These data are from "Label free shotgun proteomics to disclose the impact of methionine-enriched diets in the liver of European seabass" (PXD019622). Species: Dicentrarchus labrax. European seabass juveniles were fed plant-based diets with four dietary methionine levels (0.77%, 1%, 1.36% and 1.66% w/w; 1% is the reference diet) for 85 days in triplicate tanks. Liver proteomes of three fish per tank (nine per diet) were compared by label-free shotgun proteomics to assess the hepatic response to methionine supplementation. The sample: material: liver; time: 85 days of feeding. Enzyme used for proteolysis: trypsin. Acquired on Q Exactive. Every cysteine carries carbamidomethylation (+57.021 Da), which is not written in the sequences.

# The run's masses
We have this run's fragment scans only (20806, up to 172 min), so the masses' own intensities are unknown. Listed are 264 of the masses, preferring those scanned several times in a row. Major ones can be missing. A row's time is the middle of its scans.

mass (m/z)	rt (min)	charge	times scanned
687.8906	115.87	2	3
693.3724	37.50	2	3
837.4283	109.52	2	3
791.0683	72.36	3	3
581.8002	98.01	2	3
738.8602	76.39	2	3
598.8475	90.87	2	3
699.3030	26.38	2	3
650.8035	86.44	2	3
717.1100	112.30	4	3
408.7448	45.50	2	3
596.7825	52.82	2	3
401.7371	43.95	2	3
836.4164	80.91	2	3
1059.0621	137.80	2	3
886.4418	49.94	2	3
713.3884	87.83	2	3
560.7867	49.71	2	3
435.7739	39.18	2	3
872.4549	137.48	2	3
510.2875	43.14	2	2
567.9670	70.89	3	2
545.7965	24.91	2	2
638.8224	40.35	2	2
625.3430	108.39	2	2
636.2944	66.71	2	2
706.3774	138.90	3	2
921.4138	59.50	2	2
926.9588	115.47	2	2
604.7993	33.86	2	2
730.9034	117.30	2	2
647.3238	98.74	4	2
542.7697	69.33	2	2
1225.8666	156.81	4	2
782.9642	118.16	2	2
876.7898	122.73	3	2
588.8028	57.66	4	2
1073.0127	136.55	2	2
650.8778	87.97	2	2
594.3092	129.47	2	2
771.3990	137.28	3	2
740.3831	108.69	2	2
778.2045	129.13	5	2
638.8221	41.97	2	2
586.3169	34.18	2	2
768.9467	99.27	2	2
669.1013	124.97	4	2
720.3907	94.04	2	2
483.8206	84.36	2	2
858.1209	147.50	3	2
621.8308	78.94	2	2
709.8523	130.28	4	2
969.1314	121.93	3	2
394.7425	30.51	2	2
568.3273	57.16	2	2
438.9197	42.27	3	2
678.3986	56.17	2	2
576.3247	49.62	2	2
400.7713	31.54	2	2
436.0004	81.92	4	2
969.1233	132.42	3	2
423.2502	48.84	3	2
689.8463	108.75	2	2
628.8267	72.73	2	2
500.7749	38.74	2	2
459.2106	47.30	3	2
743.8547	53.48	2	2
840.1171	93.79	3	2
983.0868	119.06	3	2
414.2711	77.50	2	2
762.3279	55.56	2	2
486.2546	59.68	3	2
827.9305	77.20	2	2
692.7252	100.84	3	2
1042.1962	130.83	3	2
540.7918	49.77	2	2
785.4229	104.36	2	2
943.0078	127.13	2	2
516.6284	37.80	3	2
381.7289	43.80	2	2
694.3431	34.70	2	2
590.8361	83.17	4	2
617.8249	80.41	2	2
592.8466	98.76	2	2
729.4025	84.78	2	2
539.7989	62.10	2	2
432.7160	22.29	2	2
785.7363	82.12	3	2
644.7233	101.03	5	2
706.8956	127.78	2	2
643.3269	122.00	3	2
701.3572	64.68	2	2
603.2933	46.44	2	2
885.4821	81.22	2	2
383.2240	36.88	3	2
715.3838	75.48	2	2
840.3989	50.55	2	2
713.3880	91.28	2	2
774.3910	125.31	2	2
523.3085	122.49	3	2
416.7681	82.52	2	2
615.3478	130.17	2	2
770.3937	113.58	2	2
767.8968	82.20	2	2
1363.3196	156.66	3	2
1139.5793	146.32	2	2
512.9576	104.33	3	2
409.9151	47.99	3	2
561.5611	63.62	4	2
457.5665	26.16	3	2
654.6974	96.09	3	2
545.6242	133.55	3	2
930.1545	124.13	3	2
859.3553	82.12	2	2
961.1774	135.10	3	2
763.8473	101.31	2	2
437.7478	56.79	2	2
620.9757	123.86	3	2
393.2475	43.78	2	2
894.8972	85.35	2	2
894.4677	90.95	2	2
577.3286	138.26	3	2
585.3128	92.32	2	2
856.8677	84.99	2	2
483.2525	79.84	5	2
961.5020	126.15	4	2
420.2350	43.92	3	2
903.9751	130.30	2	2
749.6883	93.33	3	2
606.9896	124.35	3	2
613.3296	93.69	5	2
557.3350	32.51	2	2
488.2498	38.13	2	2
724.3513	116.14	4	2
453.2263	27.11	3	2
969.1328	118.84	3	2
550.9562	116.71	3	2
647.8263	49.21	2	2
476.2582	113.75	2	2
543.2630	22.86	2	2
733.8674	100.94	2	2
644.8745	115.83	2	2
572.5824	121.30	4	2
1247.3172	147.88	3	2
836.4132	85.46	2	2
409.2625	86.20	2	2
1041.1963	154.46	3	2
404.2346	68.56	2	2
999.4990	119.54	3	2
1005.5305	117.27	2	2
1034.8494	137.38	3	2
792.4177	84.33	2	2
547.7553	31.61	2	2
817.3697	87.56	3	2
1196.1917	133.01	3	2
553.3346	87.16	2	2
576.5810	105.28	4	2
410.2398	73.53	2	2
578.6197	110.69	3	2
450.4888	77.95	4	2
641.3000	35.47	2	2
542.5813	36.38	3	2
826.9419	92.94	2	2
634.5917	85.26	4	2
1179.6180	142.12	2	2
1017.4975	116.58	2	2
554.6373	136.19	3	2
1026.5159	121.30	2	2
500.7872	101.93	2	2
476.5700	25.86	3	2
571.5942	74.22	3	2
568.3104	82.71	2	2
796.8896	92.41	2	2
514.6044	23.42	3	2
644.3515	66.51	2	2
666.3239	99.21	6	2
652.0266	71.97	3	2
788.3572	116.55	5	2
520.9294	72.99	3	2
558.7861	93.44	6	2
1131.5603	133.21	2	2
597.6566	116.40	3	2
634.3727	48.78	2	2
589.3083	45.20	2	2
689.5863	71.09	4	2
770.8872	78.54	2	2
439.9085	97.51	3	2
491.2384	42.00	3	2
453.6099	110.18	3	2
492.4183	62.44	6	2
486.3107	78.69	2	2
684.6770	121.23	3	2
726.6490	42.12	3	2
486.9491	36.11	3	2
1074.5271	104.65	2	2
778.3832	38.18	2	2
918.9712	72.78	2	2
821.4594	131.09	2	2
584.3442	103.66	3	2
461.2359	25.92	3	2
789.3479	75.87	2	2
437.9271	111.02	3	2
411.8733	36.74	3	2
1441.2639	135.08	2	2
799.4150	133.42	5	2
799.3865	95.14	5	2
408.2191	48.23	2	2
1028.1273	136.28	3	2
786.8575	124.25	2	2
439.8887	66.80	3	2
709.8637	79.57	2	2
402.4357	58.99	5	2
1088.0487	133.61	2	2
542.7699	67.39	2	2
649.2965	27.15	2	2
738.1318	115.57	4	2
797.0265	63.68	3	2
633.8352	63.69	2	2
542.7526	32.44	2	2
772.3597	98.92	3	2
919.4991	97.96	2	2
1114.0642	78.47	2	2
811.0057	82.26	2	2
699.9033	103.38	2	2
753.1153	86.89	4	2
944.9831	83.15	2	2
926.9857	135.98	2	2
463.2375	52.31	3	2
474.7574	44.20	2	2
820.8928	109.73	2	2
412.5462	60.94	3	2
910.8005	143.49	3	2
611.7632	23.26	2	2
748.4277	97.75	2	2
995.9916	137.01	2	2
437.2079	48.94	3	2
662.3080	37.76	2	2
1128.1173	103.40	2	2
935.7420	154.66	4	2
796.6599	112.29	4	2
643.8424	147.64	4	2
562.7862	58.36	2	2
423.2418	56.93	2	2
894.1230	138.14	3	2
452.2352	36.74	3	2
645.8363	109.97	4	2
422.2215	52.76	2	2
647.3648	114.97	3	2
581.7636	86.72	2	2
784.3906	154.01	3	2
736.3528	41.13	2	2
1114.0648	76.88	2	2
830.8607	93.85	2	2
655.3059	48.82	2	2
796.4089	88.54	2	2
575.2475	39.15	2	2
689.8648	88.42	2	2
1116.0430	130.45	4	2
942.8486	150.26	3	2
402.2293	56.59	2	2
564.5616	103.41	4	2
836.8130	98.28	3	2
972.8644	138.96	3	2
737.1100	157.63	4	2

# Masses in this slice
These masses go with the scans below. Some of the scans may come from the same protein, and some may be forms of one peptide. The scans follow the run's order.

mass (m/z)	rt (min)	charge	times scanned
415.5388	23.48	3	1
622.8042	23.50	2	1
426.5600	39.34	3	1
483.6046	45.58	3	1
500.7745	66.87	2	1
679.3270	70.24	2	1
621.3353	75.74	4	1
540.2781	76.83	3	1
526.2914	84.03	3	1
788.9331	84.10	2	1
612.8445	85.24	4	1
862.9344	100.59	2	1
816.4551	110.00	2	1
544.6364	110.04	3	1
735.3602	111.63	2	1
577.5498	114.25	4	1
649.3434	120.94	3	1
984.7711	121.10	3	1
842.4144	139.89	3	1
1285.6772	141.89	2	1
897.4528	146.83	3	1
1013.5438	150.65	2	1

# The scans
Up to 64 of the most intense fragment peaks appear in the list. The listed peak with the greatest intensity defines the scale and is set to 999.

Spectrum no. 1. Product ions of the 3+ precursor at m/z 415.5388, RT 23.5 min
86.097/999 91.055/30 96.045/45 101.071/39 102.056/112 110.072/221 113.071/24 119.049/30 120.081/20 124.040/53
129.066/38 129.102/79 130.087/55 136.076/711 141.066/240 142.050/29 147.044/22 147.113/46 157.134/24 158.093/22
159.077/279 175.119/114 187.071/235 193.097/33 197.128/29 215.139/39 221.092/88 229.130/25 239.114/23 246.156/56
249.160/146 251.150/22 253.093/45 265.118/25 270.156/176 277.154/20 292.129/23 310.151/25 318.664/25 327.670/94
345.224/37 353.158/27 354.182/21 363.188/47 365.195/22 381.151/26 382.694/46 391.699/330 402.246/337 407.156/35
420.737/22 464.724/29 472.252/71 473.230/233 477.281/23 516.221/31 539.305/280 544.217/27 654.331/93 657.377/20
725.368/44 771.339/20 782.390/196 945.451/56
Assignment: GEIYGADHGVAR 0.99
Protein: All-trans-retinol 13,14-reductase (retsat.2, A0A8C4HDT6)
Explained peaks:
Imm-L/I: 86.097
int(GA-CO): 101.071
Imm-E: 102.056
Imm-H: 110.072
int(GA): 129.066
Imm-Y: 136.076
y1-NH3: 158.093
a2: 159.077
y1: 175.119
b2: 187.071
int(YG-CO): 193.097
int(YG): 221.092
y2-NH3: 229.130
y2: 246.156
int(IY-CO): 249.160
int(DH): 253.093
y5++: 270.156
int(IY): 277.154
int(YGA): 292.129
y6-H2O++: 318.664
y6++: 327.670
y3: 345.224
y7-H2O++: 354.182
y7++: 363.188
int(HGVA): 365.195
int(GADH): 381.151
y8-H2O++: 382.694
y8++: 391.699
y4: 402.246
int(YGAD): 407.156
y9++: 473.230
y5: 539.305
y6: 654.331
y7: 725.368
y8: 782.390
y9: 945.451

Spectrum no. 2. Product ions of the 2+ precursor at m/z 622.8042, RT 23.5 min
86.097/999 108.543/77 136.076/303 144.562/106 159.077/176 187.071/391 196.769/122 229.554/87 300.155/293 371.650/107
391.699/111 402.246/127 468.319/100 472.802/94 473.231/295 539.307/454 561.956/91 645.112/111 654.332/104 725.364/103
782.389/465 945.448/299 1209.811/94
Same neutral mass as scan 1, in a different charge state and at about the same time. Shared peaks include scan 1's y4, y5, y6, y7, y8, y8++, y9 and y9++.
Assignment: GEIYGADHGVAR 0.99
Protein: All-trans-retinol 13,14-reductase (retsat.2, A0A8C4HDT6)
Explained peaks:
Imm-L/I: 86.097
Imm-Y: 136.076
a2: 159.077
b2: 187.071
b3: 300.155
y8++: 391.699
y4: 402.246
y9++: 473.231
y5: 539.307
y6: 654.332
y7: 725.364
y8: 782.389
y9: 945.448

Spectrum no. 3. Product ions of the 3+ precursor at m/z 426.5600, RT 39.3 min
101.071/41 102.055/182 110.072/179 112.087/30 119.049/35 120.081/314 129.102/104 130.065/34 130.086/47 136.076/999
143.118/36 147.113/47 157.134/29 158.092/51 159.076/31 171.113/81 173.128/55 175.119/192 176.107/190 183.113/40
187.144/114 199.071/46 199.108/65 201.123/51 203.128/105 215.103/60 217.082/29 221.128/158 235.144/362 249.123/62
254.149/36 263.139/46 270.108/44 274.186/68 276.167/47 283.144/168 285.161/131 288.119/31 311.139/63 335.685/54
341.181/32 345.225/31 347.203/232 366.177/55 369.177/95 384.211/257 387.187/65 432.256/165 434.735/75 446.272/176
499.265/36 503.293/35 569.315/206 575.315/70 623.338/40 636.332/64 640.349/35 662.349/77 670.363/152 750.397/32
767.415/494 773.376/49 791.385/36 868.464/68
Assignment: VYFTPTHSGLR 0.99
Protein: protein-glutamine gamma-glutamyltransferase (TGM2, E6ZFH4)
Explained peaks:
Imm-H: 110.072
Imm-R-NH3: 112.087
Imm-F: 120.081
Imm-Y: 136.076
int(GL-CO): 143.118
y1-NH3: 158.092
int(GL): 171.113
y1: 175.119
int(TP): 199.108
int(FT-CO): 221.128
a2: 235.144
int(FT): 249.123
b2: 263.139
int(YF-CO): 283.144
y5++: 285.161
int(YF): 311.139
y6++: 335.685
y3: 345.225
y7++: 384.211
y4: 432.256
y8++: 434.735
y9-H2O++: 499.265
y5: 569.315
y6: 670.363
y7: 767.415
y8: 868.464

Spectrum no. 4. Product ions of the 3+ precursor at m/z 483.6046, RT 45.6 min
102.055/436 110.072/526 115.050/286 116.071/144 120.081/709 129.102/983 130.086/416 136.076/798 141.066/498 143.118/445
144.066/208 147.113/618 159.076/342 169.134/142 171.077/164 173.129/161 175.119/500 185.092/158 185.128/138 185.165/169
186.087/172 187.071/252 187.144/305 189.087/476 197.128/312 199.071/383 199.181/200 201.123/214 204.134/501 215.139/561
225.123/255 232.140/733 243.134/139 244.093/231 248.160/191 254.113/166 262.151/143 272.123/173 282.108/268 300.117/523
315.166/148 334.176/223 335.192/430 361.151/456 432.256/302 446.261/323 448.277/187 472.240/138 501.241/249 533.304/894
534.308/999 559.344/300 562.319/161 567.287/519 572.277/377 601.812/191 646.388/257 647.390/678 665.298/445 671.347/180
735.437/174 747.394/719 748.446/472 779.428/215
Assignment: VTSTTLVGQNISTK 0.90
Protein: protein-glutamine gamma-glutamyltransferase (TGM2, E6ZFH4)
Explained peaks:
y2-NH3++: 116.071
y1-H2O: 129.102
y1-NH3: 130.086
y1: 147.113
a2: 173.129
b2: 201.123
y2: 248.160
y3: 335.192
y4: 448.277
b5-H2O: 472.240
y5: 562.319
y7: 747.394
Another precursor seems to contribute: ADGYILEGK (2+, m/z 483.25): b2 187.071, y2 204.134, b3 244.093, y4 446.261, y5 559.344, y7 779.428

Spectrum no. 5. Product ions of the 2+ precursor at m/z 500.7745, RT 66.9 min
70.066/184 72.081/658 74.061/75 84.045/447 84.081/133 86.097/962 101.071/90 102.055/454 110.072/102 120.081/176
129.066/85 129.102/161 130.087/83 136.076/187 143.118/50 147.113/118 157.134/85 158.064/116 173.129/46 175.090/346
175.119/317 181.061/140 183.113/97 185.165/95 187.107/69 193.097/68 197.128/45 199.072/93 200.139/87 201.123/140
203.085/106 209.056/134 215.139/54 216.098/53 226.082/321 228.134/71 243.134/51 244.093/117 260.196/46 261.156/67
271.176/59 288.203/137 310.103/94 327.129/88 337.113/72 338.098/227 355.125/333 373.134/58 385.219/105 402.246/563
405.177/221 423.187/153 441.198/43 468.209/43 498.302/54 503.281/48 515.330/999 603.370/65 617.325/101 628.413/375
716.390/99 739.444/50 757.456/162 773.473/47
Assignment: ENELLNLR 0.99
Protein: Transketolase (A0A8C4HAT5)
Explained peaks:
Imm-E-H2O: 84.045
Imm-L/I: 86.097
a1: 102.055
y1: 175.119
int(LN-CO): 200.139
int(EL-CO): 215.139
a2: 216.098
b2-H2O: 226.082
int(LN): 228.134
int(EL): 243.134
b2: 244.093
y2-NH3: 271.176
y2: 288.203
b3-H2O: 355.125
b3: 373.134
y3-NH3: 385.219
y3: 402.246
b4-H2O: 468.209
y4-NH3: 498.302
y4: 515.330
y5: 628.413
y6-H2O: 739.444
y6: 757.456

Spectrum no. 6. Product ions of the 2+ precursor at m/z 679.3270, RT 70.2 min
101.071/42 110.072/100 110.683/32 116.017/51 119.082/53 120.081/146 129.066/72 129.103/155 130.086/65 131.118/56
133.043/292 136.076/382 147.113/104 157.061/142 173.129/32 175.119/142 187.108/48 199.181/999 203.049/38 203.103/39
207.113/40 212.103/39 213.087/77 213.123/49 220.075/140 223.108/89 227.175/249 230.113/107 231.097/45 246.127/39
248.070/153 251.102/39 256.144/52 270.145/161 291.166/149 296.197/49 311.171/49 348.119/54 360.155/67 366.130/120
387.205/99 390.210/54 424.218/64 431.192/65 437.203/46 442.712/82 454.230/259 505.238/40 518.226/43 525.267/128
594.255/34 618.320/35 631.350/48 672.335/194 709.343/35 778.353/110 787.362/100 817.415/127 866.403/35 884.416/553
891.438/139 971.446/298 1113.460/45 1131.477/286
Assignment: LICSPDFAYGSK 0.99
Protein: peptidylprolyl isomerase (LOC127377443, A0A8C4IBI9)
Explained peaks:
Imm-F: 120.081
y1-H2O: 129.103
y1-NH3: 130.086
Imm-C(cam): 133.043
Imm-Y: 136.076
y1: 147.113
a2: 199.181
int(PD): 213.087
int(CS-CO): 220.075
b2: 227.175
int(CS): 248.070
y3: 291.166
int(PDF): 360.155
b3: 387.205
int(PDFA): 431.192
y4-NH3: 437.203
y8++: 442.712
y4: 454.230
y5: 525.267
int(PDFAY): 594.255
y6: 672.335
y7: 787.362
y8-H2O: 866.403
y8: 884.416
y9: 971.446
y10-H2O: 1113.460
y10: 1131.477

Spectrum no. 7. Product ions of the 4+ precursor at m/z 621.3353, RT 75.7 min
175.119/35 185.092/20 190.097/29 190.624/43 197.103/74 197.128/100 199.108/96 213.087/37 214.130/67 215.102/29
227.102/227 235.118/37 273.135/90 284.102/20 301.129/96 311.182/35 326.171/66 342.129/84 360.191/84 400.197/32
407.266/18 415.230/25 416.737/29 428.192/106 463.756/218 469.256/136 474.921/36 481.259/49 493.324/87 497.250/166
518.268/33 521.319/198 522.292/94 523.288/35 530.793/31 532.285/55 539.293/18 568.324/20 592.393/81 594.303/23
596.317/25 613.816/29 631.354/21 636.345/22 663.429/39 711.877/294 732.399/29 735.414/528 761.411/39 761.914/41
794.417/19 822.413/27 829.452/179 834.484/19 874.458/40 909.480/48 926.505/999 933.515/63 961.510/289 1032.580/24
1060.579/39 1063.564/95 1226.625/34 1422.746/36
Assignment: GRPPLVDPEVPVYHPPTLNTQR 0.99
Protein: Choline dehydrogenase (chdh, A0A8P4KQV1)
Explained peaks:
y1: 175.119
int(DP-CO): 185.092
b2-NH3: 197.103
int(VP): 197.128
int(PT): 199.108
int(DP): 213.087
b2: 214.130
int(VD): 215.102
int(PE): 227.102
int(HP): 235.118
int(YH-CO): 273.135
int(YH): 301.129
b3: 311.182
int(PEV): 326.171
int(DPE): 342.129
int(PVY): 360.191
int(VYH): 400.197
int(PPLV): 407.266
y7++: 415.230
b8++: 416.737
y8++: 463.756
y12+++: 474.921
b9++: 481.259
a5: 493.324
int(PVYH): 497.250
y4: 518.268
b5: 521.319
int(PPLVD): 522.292
int(PPTLN): 523.288
b10++: 530.793
y9++: 532.285
int(PVYHP): 594.303
y10++: 613.816
y5: 631.354
y12++: 711.877
y6: 732.399
b7: 735.414
y13++: 761.411
y13++ isotope: 761.914
y7: 829.452
y15++: 874.458
y8-NH3: 909.480
y8: 926.505
a9: 933.515
b9: 961.510
a10: 1032.580
b10: 1060.579
y9: 1063.564
y10: 1226.625
y12: 1422.746

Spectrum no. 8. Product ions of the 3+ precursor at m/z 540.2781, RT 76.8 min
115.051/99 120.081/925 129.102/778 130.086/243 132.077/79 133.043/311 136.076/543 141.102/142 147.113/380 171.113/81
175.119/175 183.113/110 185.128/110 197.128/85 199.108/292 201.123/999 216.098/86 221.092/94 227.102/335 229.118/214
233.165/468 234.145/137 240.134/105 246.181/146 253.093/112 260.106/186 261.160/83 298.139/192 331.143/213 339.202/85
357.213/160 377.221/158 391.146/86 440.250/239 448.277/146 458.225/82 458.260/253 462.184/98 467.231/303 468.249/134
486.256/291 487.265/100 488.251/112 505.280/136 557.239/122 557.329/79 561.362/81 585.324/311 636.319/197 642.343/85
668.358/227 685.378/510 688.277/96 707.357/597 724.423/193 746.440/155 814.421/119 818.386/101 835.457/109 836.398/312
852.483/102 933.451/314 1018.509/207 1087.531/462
Assignment: DLKEVTPEAMQMVK 0.99
Protein: PurE domain-containing protein (paics, A0A8C4F1X2)
Explained peaks:
y1-H2O: 129.102
y1-NH3: 130.086
y1: 147.113
a2: 201.123
b2: 229.118
y2: 246.181
int(PEA): 298.139
int(AMQ): 331.143
b3-H2O: 339.202
b3: 357.213
y3: 377.221
int(MQM): 391.146
y8-H2O++: 458.225
a4: 458.260
int(AMQM): 462.184
y8++: 467.231
b4-H2O: 468.249
b4: 486.256
y4-NH3: 488.251
y4: 505.280
int(PEAMQ): 557.239
a5: 557.329
b5: 585.324
y5: 636.319
b6-H2O: 668.358
int(PEAMQM): 688.277
y6: 707.357
y7-H2O: 818.386
y7: 836.398
y8: 933.451

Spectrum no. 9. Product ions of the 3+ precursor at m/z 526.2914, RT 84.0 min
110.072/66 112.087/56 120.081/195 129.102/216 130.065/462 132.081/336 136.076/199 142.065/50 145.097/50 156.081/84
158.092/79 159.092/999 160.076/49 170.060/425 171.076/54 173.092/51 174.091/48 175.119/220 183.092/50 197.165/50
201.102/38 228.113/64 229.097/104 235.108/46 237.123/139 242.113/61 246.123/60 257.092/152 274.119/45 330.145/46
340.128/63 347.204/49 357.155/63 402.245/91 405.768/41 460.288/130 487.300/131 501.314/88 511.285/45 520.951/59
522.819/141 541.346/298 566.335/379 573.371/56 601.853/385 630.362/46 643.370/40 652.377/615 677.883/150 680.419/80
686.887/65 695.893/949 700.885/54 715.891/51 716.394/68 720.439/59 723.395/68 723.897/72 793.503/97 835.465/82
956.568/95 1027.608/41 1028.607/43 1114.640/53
Assignment: WSTASAYLRPVLGR 0.99
Protein: Choline dehydrogenase (chdh, A0A8P4KQV1)
Explained peaks:
Imm-R-NH3: 112.087
Imm-Y: 136.076
int(TA-CO): 145.097
y1-NH3: 158.092
Imm-W: 159.092
int(TA): 173.092
y1: 175.119
int(AY): 235.108
a2: 246.123
b2: 274.119
b3-H2O: 357.155
y7++: 405.768
y8++: 487.300
y9++: 522.819
y5: 541.346
y10++: 566.335
y11++: 601.853
y12-H2O++: 643.370
y12++: 652.377
y6-NH3: 680.419
y13-H2O++: 686.887
y13++: 695.893
y7-NH3: 793.503
y8-NH3: 956.568
y9-NH3: 1027.608
y9-NH3 isotope: 1028.607
y10-NH3: 1114.640

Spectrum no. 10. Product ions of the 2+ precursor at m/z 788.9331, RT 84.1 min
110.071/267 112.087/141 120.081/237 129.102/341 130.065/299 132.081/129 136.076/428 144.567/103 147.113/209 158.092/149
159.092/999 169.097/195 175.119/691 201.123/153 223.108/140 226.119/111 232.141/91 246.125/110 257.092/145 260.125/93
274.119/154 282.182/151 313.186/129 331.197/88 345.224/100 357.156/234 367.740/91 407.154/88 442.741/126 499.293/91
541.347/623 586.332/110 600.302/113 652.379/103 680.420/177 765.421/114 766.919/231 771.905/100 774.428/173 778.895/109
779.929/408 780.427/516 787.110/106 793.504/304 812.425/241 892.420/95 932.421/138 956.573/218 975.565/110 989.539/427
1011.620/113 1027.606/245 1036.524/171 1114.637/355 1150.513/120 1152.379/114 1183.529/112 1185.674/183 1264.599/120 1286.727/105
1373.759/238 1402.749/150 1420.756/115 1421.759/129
Same neutral mass as scan 9, at another charge and at about the same time. Recurring here: scan 9's b2, y1, y5 and y12++.
Assignment: WSTASAYLRPVLGR 0.90
Protein: Choline dehydrogenase (chdh, A0A8P4KQV1)
Explained peaks:
Imm-R-NH3: 112.087
Imm-Y: 136.076
y1-NH3: 158.092
Imm-W: 159.092
y1: 175.119
y2: 232.141
a2: 246.125
int(STA): 260.125
b2: 274.119
y3: 345.224
b3-H2O: 357.156
y5: 541.347
y12++: 652.379
y6-NH3: 680.420
prec-H2O++: 779.929
prec-NH3++: 780.427
y7-NH3: 793.504
y8-NH3: 956.573
y9-NH3: 1027.606
b9: 1036.524
y10-NH3: 1114.637
y11-NH3: 1185.674
y12-NH3: 1286.727
y13-NH3: 1373.759
b13: 1402.749

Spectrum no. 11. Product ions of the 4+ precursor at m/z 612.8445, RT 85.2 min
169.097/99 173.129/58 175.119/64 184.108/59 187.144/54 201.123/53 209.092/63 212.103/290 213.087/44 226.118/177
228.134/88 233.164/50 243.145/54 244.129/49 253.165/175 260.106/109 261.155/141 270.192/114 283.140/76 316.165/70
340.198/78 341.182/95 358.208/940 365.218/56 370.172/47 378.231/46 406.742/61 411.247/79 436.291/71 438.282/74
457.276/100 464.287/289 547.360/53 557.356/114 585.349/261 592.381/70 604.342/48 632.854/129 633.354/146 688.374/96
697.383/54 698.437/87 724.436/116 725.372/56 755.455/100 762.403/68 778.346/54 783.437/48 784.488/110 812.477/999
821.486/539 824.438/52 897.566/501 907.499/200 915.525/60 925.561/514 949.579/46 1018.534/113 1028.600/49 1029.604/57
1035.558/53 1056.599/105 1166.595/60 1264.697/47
Assignment: LRPAFLGGIMQGSGNKPPGLVPNK 0.99
Protein: Glutathione S-transferase kappa (LOC127366841, A0A8C4DIA0)
Explained peaks:
int(PA): 169.097
b3-H2O++: 175.119
int(PN-CO): 184.108
int(PN): 212.103
int(LGG): 228.134
y2-H2O: 243.145
y2-NH3: 244.129
b2-NH3: 253.165
int(MQ): 260.106
y2: 261.155
b2: 270.192
int(PAF): 316.165
y3-H2O: 340.198
y3-NH3: 341.182
y3: 358.208
int(PPGL): 365.218
b7++: 378.231
b8++: 406.742
y8++: 411.247
b4: 438.282
y4: 457.276
int(PPGLV): 464.287
a5: 557.356
b5: 585.349
y12++: 604.342
y13++: 632.854
y13++ isotope: 633.354
y14-NH3++: 688.374
b6: 698.437
y7: 724.436
b7: 755.455
y15++: 762.403
b8: 812.477
y8: 821.486
a9: 897.566
b9: 925.561
y9: 949.579
a10: 1028.600
a10 isotope: 1029.604
b10: 1056.599
y13: 1264.697

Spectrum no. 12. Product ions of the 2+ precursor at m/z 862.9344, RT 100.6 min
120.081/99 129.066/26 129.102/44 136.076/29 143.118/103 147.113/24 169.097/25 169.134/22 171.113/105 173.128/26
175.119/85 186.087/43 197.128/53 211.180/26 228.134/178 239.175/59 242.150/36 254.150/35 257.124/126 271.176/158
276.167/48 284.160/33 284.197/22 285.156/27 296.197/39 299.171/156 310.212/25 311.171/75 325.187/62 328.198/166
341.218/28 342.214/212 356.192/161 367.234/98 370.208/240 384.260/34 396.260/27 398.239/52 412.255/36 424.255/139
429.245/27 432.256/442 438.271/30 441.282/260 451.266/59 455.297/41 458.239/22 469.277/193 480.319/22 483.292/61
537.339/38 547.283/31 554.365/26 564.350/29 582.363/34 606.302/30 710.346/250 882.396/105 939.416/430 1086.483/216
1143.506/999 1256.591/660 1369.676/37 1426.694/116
Assignment: VAGAGIIGFGGDYDGVTR 0.75 or none of these 0.25
Explained peaks:
Imm-F: 120.081
int(AG): 129.066
Imm-Y: 136.076
a2: 143.118
b2: 171.113
y1: 175.119
int(GAG): 186.087
b3: 228.134
int(AGI): 242.150
int(AGAG): 257.124
a4: 271.176
y2: 276.167
int(GII): 284.197
b4: 299.171
a5: 328.198
int(GIIG): 341.218
b5: 356.192
y4: 432.256
a6: 441.282
b6-H2O: 451.266
b6: 469.277
y5: 547.283
a7: 554.365
b7-H2O: 564.350
b7: 582.363
y6: 710.346
y8: 882.396
y9: 939.416
y10: 1086.483
y11: 1143.506
y12: 1256.591
y13: 1369.676
y14: 1426.694

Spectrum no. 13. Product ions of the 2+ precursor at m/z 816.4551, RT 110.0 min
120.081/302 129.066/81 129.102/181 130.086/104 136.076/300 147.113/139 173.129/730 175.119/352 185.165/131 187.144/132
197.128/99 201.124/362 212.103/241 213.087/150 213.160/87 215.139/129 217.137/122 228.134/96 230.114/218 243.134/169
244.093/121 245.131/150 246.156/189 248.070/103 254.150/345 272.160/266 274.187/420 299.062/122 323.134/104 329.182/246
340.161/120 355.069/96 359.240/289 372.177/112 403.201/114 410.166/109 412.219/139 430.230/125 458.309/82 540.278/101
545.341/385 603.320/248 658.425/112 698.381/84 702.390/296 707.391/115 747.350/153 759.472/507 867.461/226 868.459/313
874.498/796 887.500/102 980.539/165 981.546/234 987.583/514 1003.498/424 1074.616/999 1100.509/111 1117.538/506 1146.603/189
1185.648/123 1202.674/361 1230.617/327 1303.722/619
Assignment: SLQTQSLDTLSVLAR 0.99
Protein: Importin 4 (A0A8C4E1N5)
Explained peaks:
a2: 173.129
y1: 175.119
int(VL-CO): 185.165
int(TL-CO): 187.144
int(TL-H2O): 197.128
b2: 201.124
int(QT-H2O): 212.103
int(VL): 213.160
int(TL): 215.139
int(QT): 230.114
y2: 246.156
b3: 329.182
y3: 359.240
b4-H2O: 412.219
b4: 430.230
y4: 458.309
b5-H2O: 540.278
y5: 545.341
y6: 658.425
y13-H2O++: 707.391
y7: 759.472
y8: 874.498
y9: 987.583
y10: 1074.616
y11-NH3: 1185.648
y11: 1202.674
y12: 1303.722
Another precursor seems to contribute: ASLMLNWDVSNGVAR (2+, m/z 816.91): b3 272.160, b4 403.201, y6 603.320, y7 702.390, y9 1003.498, b10 1117.538, y11 1230.617

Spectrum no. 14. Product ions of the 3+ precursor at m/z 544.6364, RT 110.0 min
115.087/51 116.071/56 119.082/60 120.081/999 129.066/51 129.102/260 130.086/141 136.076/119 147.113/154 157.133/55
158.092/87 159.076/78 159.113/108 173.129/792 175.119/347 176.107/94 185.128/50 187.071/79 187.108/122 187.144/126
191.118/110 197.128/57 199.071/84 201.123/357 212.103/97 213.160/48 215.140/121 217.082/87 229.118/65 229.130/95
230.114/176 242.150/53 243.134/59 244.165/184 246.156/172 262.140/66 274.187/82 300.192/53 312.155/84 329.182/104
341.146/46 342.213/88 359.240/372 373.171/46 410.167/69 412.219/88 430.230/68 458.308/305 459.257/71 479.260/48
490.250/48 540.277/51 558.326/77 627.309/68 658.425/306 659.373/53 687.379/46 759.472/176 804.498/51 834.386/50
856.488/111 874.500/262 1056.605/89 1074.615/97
Same neutral mass as scan 13, in a different charge state and at about the same time. Recurring here: that scan's y1, y2, y3, y4, y6, y7, y8 and y10.
Assignment: SLQTQSLDTLSVLAR 0.99
Protein: Importin 4 (A0A8C4E1N5)
Explained peaks:
int(LA-CO): 157.133
y1-NH3: 158.092
int(SV-CO): 159.113
a2: 173.129
y1: 175.119
int(LA): 185.128
int(SV): 187.108
int(TL-CO): 187.144
int(TL-H2O): 197.128
int(DT-H2O): 199.071
b2: 201.123
int(QT-H2O): 212.103
int(VL): 213.160
int(TL): 215.140
int(DT): 217.082
int(LD): 229.118
y2-NH3: 229.130
int(QT): 230.114
int(LQ): 242.150
y2: 246.156
int(LSV): 300.192
b3-NH3: 312.155
b3: 329.182
y3-NH3: 342.213
y3: 359.240
b4-H2O: 412.219
b4: 430.230
y4: 458.308
b5-H2O: 540.277
b6-H2O: 627.309
y6: 658.425
y7: 759.472
y8-H2O: 856.488
y8: 874.500
y10-H2O: 1056.605
y10: 1074.615

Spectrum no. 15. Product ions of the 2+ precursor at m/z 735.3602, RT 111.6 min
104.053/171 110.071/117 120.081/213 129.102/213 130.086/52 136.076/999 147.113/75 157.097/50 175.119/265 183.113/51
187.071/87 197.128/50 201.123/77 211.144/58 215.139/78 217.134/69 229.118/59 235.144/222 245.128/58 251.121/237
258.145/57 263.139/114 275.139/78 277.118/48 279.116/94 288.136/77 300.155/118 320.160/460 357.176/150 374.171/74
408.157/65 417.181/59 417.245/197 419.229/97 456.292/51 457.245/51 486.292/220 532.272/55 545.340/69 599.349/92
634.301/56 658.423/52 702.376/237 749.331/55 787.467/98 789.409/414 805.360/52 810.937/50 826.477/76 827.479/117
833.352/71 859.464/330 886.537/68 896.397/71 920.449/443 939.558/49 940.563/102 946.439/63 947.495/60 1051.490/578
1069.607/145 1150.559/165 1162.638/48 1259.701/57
Assignment: GVYVMMSGLDLER 0.99
Protein: Isovaleryl-CoA dehydrogenase, mitochondrial (ivd, A0A8C4HXF0)
Explained peaks:
Imm-M: 104.053
a2: 129.102
Imm-Y: 136.076
b2: 157.097
y1: 175.119
int(LD-CO): 201.123
int(LD): 229.118
int(VY-CO): 235.144
int(SGL): 258.145
int(VY): 263.139
b3: 320.160
y3: 417.245
b4: 419.229
y4: 532.272
y6: 702.376
y7: 789.409
y8: 920.449
y9: 1051.490
y10: 1150.559

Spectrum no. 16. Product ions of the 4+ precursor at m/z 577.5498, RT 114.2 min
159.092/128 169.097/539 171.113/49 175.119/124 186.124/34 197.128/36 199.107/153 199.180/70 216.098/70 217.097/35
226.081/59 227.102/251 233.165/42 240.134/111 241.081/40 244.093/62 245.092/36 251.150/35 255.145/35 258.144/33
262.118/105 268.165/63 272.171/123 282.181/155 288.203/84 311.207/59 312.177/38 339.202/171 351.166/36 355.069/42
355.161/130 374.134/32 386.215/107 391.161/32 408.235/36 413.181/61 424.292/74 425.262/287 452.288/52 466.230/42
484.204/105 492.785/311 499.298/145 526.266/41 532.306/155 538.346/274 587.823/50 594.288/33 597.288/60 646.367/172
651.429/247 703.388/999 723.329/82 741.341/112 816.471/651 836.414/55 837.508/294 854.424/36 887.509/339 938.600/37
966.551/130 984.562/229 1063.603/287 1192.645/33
Assignment: EKPEQELFNEPEWLIHLR 0.99
Protein: Protein transport protein sec16 (sec16a, A0A8C4E789)
Explained peaks:
Imm-W: 159.092
b3-H2O++: 169.097
y1: 175.119
b2-H2O: 240.134
b2: 258.144
y2: 288.203
int(PEQ): 355.161
int(FNE): 391.161
y3-NH3: 408.235
int(PEW): 413.181
y3: 425.262
b4-H2O: 466.230
int(PEQE): 484.204
int(PEWL): 526.266
y8++: 532.306
y4: 538.346
y9-H2O++: 587.823
b5-H2O: 594.288
int(PEQEL): 597.288
y5: 651.429
b6-H2O: 723.329
b6: 741.341
b7-H2O: 836.414
y6: 837.508
b7: 854.424
y7: 966.551
y8: 1063.603
y9: 1192.645

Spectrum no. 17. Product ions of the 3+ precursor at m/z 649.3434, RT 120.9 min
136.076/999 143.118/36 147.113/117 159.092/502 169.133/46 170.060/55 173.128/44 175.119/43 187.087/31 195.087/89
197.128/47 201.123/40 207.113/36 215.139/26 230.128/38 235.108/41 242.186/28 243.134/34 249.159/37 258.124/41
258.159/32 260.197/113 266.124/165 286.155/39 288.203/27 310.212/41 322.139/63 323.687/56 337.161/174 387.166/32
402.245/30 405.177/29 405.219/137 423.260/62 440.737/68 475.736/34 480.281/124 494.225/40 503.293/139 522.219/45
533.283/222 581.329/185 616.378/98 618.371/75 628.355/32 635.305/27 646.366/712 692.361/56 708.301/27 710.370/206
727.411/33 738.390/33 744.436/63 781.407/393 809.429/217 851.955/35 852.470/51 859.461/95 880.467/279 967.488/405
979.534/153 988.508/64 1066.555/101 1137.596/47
Assignment: GHAAPVLYAVWAETGYLK 0.99
Protein: Transketolase (A0A8C4HAT5)
Explained peaks:
Imm-Y: 136.076
y1: 147.113
Imm-W: 159.092
int(PV-CO): 169.133
b2: 195.087
int(PV): 197.128
int(YA-CO): 207.113
int(WA-CO): 230.128
int(YA): 235.108
y2-H2O: 242.186
int(WA): 258.124
int(VW-CO): 258.159
y2: 260.197
b3: 266.124
int(VW): 286.155
int(PVL): 310.212
int(TGY): 322.139
b7++: 323.687
b4: 337.161
int(WAE): 387.166
b8++: 405.219
y3: 423.260
b9++: 440.737
y8-NH3++: 475.736
y4: 480.281
b6: 533.283
y5: 581.329
a7: 618.371
b7-H2O: 628.355
b7: 646.366
y6-H2O: 692.361
y6: 710.370
y7: 781.407
b8: 809.429
a9: 852.470
b9: 880.467
y8: 967.488
b10: 979.534
y9: 1066.555
y10: 1137.596

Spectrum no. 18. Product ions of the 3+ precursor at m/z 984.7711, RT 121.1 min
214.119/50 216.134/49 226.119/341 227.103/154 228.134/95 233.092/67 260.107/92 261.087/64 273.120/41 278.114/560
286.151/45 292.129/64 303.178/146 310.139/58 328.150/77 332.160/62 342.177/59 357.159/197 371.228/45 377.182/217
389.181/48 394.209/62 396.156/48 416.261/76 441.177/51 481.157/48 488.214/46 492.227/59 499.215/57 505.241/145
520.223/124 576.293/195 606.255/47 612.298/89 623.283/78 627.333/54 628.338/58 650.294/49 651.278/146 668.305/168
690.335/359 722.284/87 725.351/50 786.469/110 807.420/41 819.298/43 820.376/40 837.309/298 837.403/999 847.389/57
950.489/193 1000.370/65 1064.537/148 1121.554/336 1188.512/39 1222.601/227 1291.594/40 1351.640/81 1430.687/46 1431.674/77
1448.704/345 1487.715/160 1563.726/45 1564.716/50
Assignment: YNVQYPQMYSDDPETGNIFNCIQR 0.99
Protein: Glutathione S-transferase 3, mitochondrial (mgst3a, A0A8C4FA87)
Explained peaks:
int(NV): 214.119
int(PQ): 226.119
int(PE): 227.103
int(VQ): 228.134
b2-H2O: 260.107
b2-NH3: 261.087
int(TGN): 273.120
b2: 278.114
y2-NH3: 286.151
int(QY): 292.129
y2: 303.178
int(PET-H2O): 310.139
int(PET): 328.150
int(NVQ): 342.177
int(PQM): 357.159
b3: 377.182
int(QYP): 389.181
y3: 416.261
int(YSDD): 481.157
b4-NH3: 488.214
int(PETGN): 499.215
b4: 505.241
int(YPQM): 520.223
y4: 576.293
int(PETGNI): 612.298
b5-H2O: 650.294
b5-NH3: 651.278
b5: 668.305
y5: 690.335
int(PQMYSD): 722.284
y6-NH3: 820.376
y6: 837.403
y7: 950.489
y8: 1064.537
y9: 1121.554
y10: 1222.601
y11: 1351.640
y12-H2O: 1430.687
y12-NH3: 1431.674
y12: 1448.704
y13: 1563.726
y13 isotope: 1564.716

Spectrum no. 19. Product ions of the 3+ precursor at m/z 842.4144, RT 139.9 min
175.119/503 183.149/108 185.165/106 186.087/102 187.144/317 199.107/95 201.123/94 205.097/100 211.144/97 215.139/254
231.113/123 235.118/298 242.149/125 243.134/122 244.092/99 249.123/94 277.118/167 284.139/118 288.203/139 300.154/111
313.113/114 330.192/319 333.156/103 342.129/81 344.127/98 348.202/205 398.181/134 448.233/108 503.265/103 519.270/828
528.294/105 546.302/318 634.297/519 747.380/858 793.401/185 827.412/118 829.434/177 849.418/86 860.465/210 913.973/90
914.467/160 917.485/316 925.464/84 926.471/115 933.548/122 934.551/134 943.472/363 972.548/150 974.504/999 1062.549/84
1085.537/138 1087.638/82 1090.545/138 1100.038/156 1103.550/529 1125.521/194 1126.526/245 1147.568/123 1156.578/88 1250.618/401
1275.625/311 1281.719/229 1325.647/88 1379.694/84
Assignment: HPIPTPWNFGQFEGGILDACLR 0.99
Protein: protein-glutamine gamma-glutamyltransferase (TGM2, E6ZFH4)
Explained peaks:
y1: 175.119
int(PI-CO): 183.149
int(GQ): 186.087
int(PT): 199.107
int(FG): 205.097
int(PI): 211.144
b2: 235.118
int(EGG): 244.092
int(FE-CO): 249.123
int(FE): 277.118
int(PW): 284.139
y2: 288.203
int(LDA): 300.154
b3-H2O: 330.192
int(FGQ): 333.156
b3: 348.202
int(PWN): 398.181
y3: 448.233
y4: 519.270
b5-H2O: 528.294
b5: 546.302
y5: 634.297
y6: 747.380
b7: 829.434
y7: 860.465
y8: 917.485
b8-H2O: 925.464
b8: 943.472
y9: 974.504
a9: 1062.549
y10-H2O: 1085.537
b9: 1090.545
y10: 1103.550
b10: 1147.568
y11: 1250.618
b11: 1275.625

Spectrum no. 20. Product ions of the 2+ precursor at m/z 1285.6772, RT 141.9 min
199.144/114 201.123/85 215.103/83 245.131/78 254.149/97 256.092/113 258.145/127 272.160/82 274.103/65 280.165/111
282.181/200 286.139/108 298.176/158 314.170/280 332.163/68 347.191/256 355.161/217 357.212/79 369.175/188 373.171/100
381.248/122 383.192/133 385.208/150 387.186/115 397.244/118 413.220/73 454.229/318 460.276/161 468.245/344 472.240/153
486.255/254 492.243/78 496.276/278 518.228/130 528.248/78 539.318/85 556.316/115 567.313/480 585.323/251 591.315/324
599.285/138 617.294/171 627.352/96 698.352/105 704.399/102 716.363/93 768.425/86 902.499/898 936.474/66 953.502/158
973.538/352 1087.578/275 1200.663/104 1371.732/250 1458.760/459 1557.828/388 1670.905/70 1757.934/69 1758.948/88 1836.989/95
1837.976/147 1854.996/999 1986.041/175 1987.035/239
Assignment: VVDASIMPSIVSGNLNAPTIMIAEK 0.99
Protein: Choline dehydrogenase (chdh, A0A8P4KQV1)
Explained peaks:
b2: 199.144
int(SI): 201.123
int(VD): 215.103
int(IM): 245.131
int(ASI-H2O): 254.149
int(DAS-H2O): 256.092
y2-H2O: 258.145
int(ASI): 272.160
int(DAS): 274.103
int(PSI-H2O): 280.165
int(VDA): 286.139
int(PSI): 298.176
b3: 314.170
int(SIM): 332.163
y3: 347.191
a4: 357.212
int(VDAS): 373.171
b4: 385.208
int(DASI): 387.186
int(PSIV): 397.244
b5-H2O: 454.229
y4: 460.276
b5: 472.240
int(PTIMI): 556.316
b6-H2O: 567.313
b6: 585.323
y5: 591.315
int(PTIMIA): 627.352
b7-H2O: 698.352
y6: 704.399
b7: 716.363
y8: 902.499
y9: 973.538
y10: 1087.578
y11: 1200.663
y13: 1371.732
y14: 1458.760
y15: 1557.828
y16: 1670.905
y17: 1757.934
y17 isotope: 1758.948
y18-H2O: 1836.989
y18-NH3: 1837.976
y18: 1854.996
y19: 1986.041
y19 isotope: 1987.035

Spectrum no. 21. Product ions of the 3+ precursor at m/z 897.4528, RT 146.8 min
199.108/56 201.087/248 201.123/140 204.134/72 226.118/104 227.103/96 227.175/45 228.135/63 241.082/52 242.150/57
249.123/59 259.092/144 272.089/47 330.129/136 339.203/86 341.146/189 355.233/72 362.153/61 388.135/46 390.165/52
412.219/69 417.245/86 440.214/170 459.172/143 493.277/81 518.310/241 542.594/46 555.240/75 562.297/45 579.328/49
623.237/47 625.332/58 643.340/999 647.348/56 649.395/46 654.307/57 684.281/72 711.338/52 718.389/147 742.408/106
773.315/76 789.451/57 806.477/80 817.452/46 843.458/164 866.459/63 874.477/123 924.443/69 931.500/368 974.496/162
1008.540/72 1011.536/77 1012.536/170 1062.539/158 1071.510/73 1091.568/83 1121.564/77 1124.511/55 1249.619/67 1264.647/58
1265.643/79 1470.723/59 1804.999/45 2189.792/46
Assignment: AEEEPGAGPLSLLSDTFMTVPENVGK at M+2 0.90
Protein: Protein transport protein sec16 (sec16a, A0A8C4E789)
Explained peaks:
b2: 201.087
y2: 204.134
int(PGA): 226.118
b3: 330.129
int(AGPL): 339.203
int(PEN): 341.146
int(EEE): 388.135
y4: 417.245
int(VPEN): 440.214
b4: 459.172
int(PGAGPL): 493.277
y6-H2O: 625.332
y6: 643.340
b7: 684.281
y7: 742.408
y8: 843.458
y9: 974.496
y10: 1121.564
b13: 1264.647
b13 isotope: 1265.643

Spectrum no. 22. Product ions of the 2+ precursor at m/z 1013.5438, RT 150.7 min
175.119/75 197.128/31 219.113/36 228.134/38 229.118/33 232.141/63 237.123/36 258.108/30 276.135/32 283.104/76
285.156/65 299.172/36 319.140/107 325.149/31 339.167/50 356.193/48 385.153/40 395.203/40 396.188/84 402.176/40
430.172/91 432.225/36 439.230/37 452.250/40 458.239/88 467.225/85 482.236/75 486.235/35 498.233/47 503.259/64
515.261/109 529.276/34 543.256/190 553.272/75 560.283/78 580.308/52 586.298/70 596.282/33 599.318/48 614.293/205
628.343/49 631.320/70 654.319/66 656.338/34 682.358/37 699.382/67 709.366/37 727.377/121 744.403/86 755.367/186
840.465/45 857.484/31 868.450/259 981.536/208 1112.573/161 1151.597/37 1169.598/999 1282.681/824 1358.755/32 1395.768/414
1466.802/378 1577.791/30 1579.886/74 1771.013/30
Assignment: GAFGNLAILGMILTTASYGR 0.99
Protein: Glutathione S-transferase 3, mitochondrial (mgst3a, A0A8C4FA87)
Explained peaks:
y1: 175.119
int(AF): 219.113
int(NL): 228.134
y2: 232.141
b3: 276.135
int(GNL): 285.156
int(NLA): 299.172
int(FGN): 319.140
int(GNLA): 356.193
y3: 395.203
b5-NH3: 430.172
int(FGNL): 432.225
y4: 482.236
b6-NH3: 543.256
y5: 553.272
b6: 560.283
b7-NH3: 614.293
b7: 631.320
y6: 654.319
b8-NH3: 727.377
b8: 744.403
y7: 755.367
b9-NH3: 840.465
b9: 857.484
y8: 868.450
y9: 981.536
y10: 1112.573
y11-H2O: 1151.597
y11: 1169.598
y12: 1282.681
y13: 1395.768
y14: 1466.802
y15: 1579.886

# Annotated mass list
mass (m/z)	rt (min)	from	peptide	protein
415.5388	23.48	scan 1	GEIYGADHGVAR	retsat.2
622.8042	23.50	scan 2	GEIYGADHGVAR	retsat.2
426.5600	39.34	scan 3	VYFTPTHSGLR	TGM2
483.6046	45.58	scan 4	VTSTTLVGQNISTK	TGM2
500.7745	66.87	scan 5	ENELLNLR	Transketolase (A0A8C4HAT5)
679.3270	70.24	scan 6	LICSPDFAYGSK	peptidylprolyl isomerase (A0A8C4IBI9)
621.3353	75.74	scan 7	GRPPLVDPEVPVYHPPTLNTQR	chdh
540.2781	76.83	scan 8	DLKEVTPEAMQMVK	paics
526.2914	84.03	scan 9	WSTASAYLRPVLGR	chdh
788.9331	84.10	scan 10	WSTASAYLRPVLGR	chdh
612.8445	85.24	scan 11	LRPAFLGGIMQGSGNKPPGLVPNK	Glutathione S-transferase kappa (A0A8C4DIA0)
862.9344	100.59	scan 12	VAGAGIIGFGGDYDGVTR (uncertain)	-
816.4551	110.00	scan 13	SLQTQSLDTLSVLAR	Importin 4 (A0A8C4E1N5)
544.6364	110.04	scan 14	SLQTQSLDTLSVLAR	Importin 4 (A0A8C4E1N5)
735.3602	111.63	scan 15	GVYVMMSGLDLER	ivd
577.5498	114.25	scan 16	EKPEQELFNEPEWLIHLR	sec16a
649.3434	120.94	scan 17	GHAAPVLYAVWAETGYLK	Transketolase (A0A8C4HAT5)
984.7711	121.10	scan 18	YNVQYPQMYSDDPETGNIFNCIQR	mgst3a
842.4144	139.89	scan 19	HPIPTPWNFGQFEGGILDACLR	TGM2
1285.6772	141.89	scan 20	VVDASIMPSIVSGNLNAPTIMIAEK	chdh
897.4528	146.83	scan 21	AEEEPGAGPLSLLSDTFMTVPENVGK at M+2	sec16a
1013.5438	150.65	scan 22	GAFGNLAILGMILTTASYGR	mgst3a

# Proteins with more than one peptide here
- Scans 3, 4 and 19: 3 peptides of protein-glutamine gamma-glutamyltransferase (TGM2, E6ZFH4). These scans cover residues 68-89, 308-321 and 546-556 of its 580 residues.
- Scans 5 and 17: 2 peptides of Transketolase (A0A8C4HAT5). These scans cover residues 89-114 of its 639 residues.
- Scans 7, 9, 10 and 20: 3 peptides of Choline dehydrogenase (chdh, A0A8P4KQV1). These scans cover residues 268-281, 572-596 and 603-624 of its 624 residues.
- Scans 16 and 21: 2 peptides of Protein transport protein sec16 (sec16a, A0A8C4E789). These scans cover residues 1530-1555 and 1803-1820 of its 2368 residues.
- Scans 18 and 22: 2 peptides of Glutathione S-transferase 3, mitochondrial (mgst3a, A0A8C4FA87). These scans cover residues 146-169 and 225-244 of its 263 residues.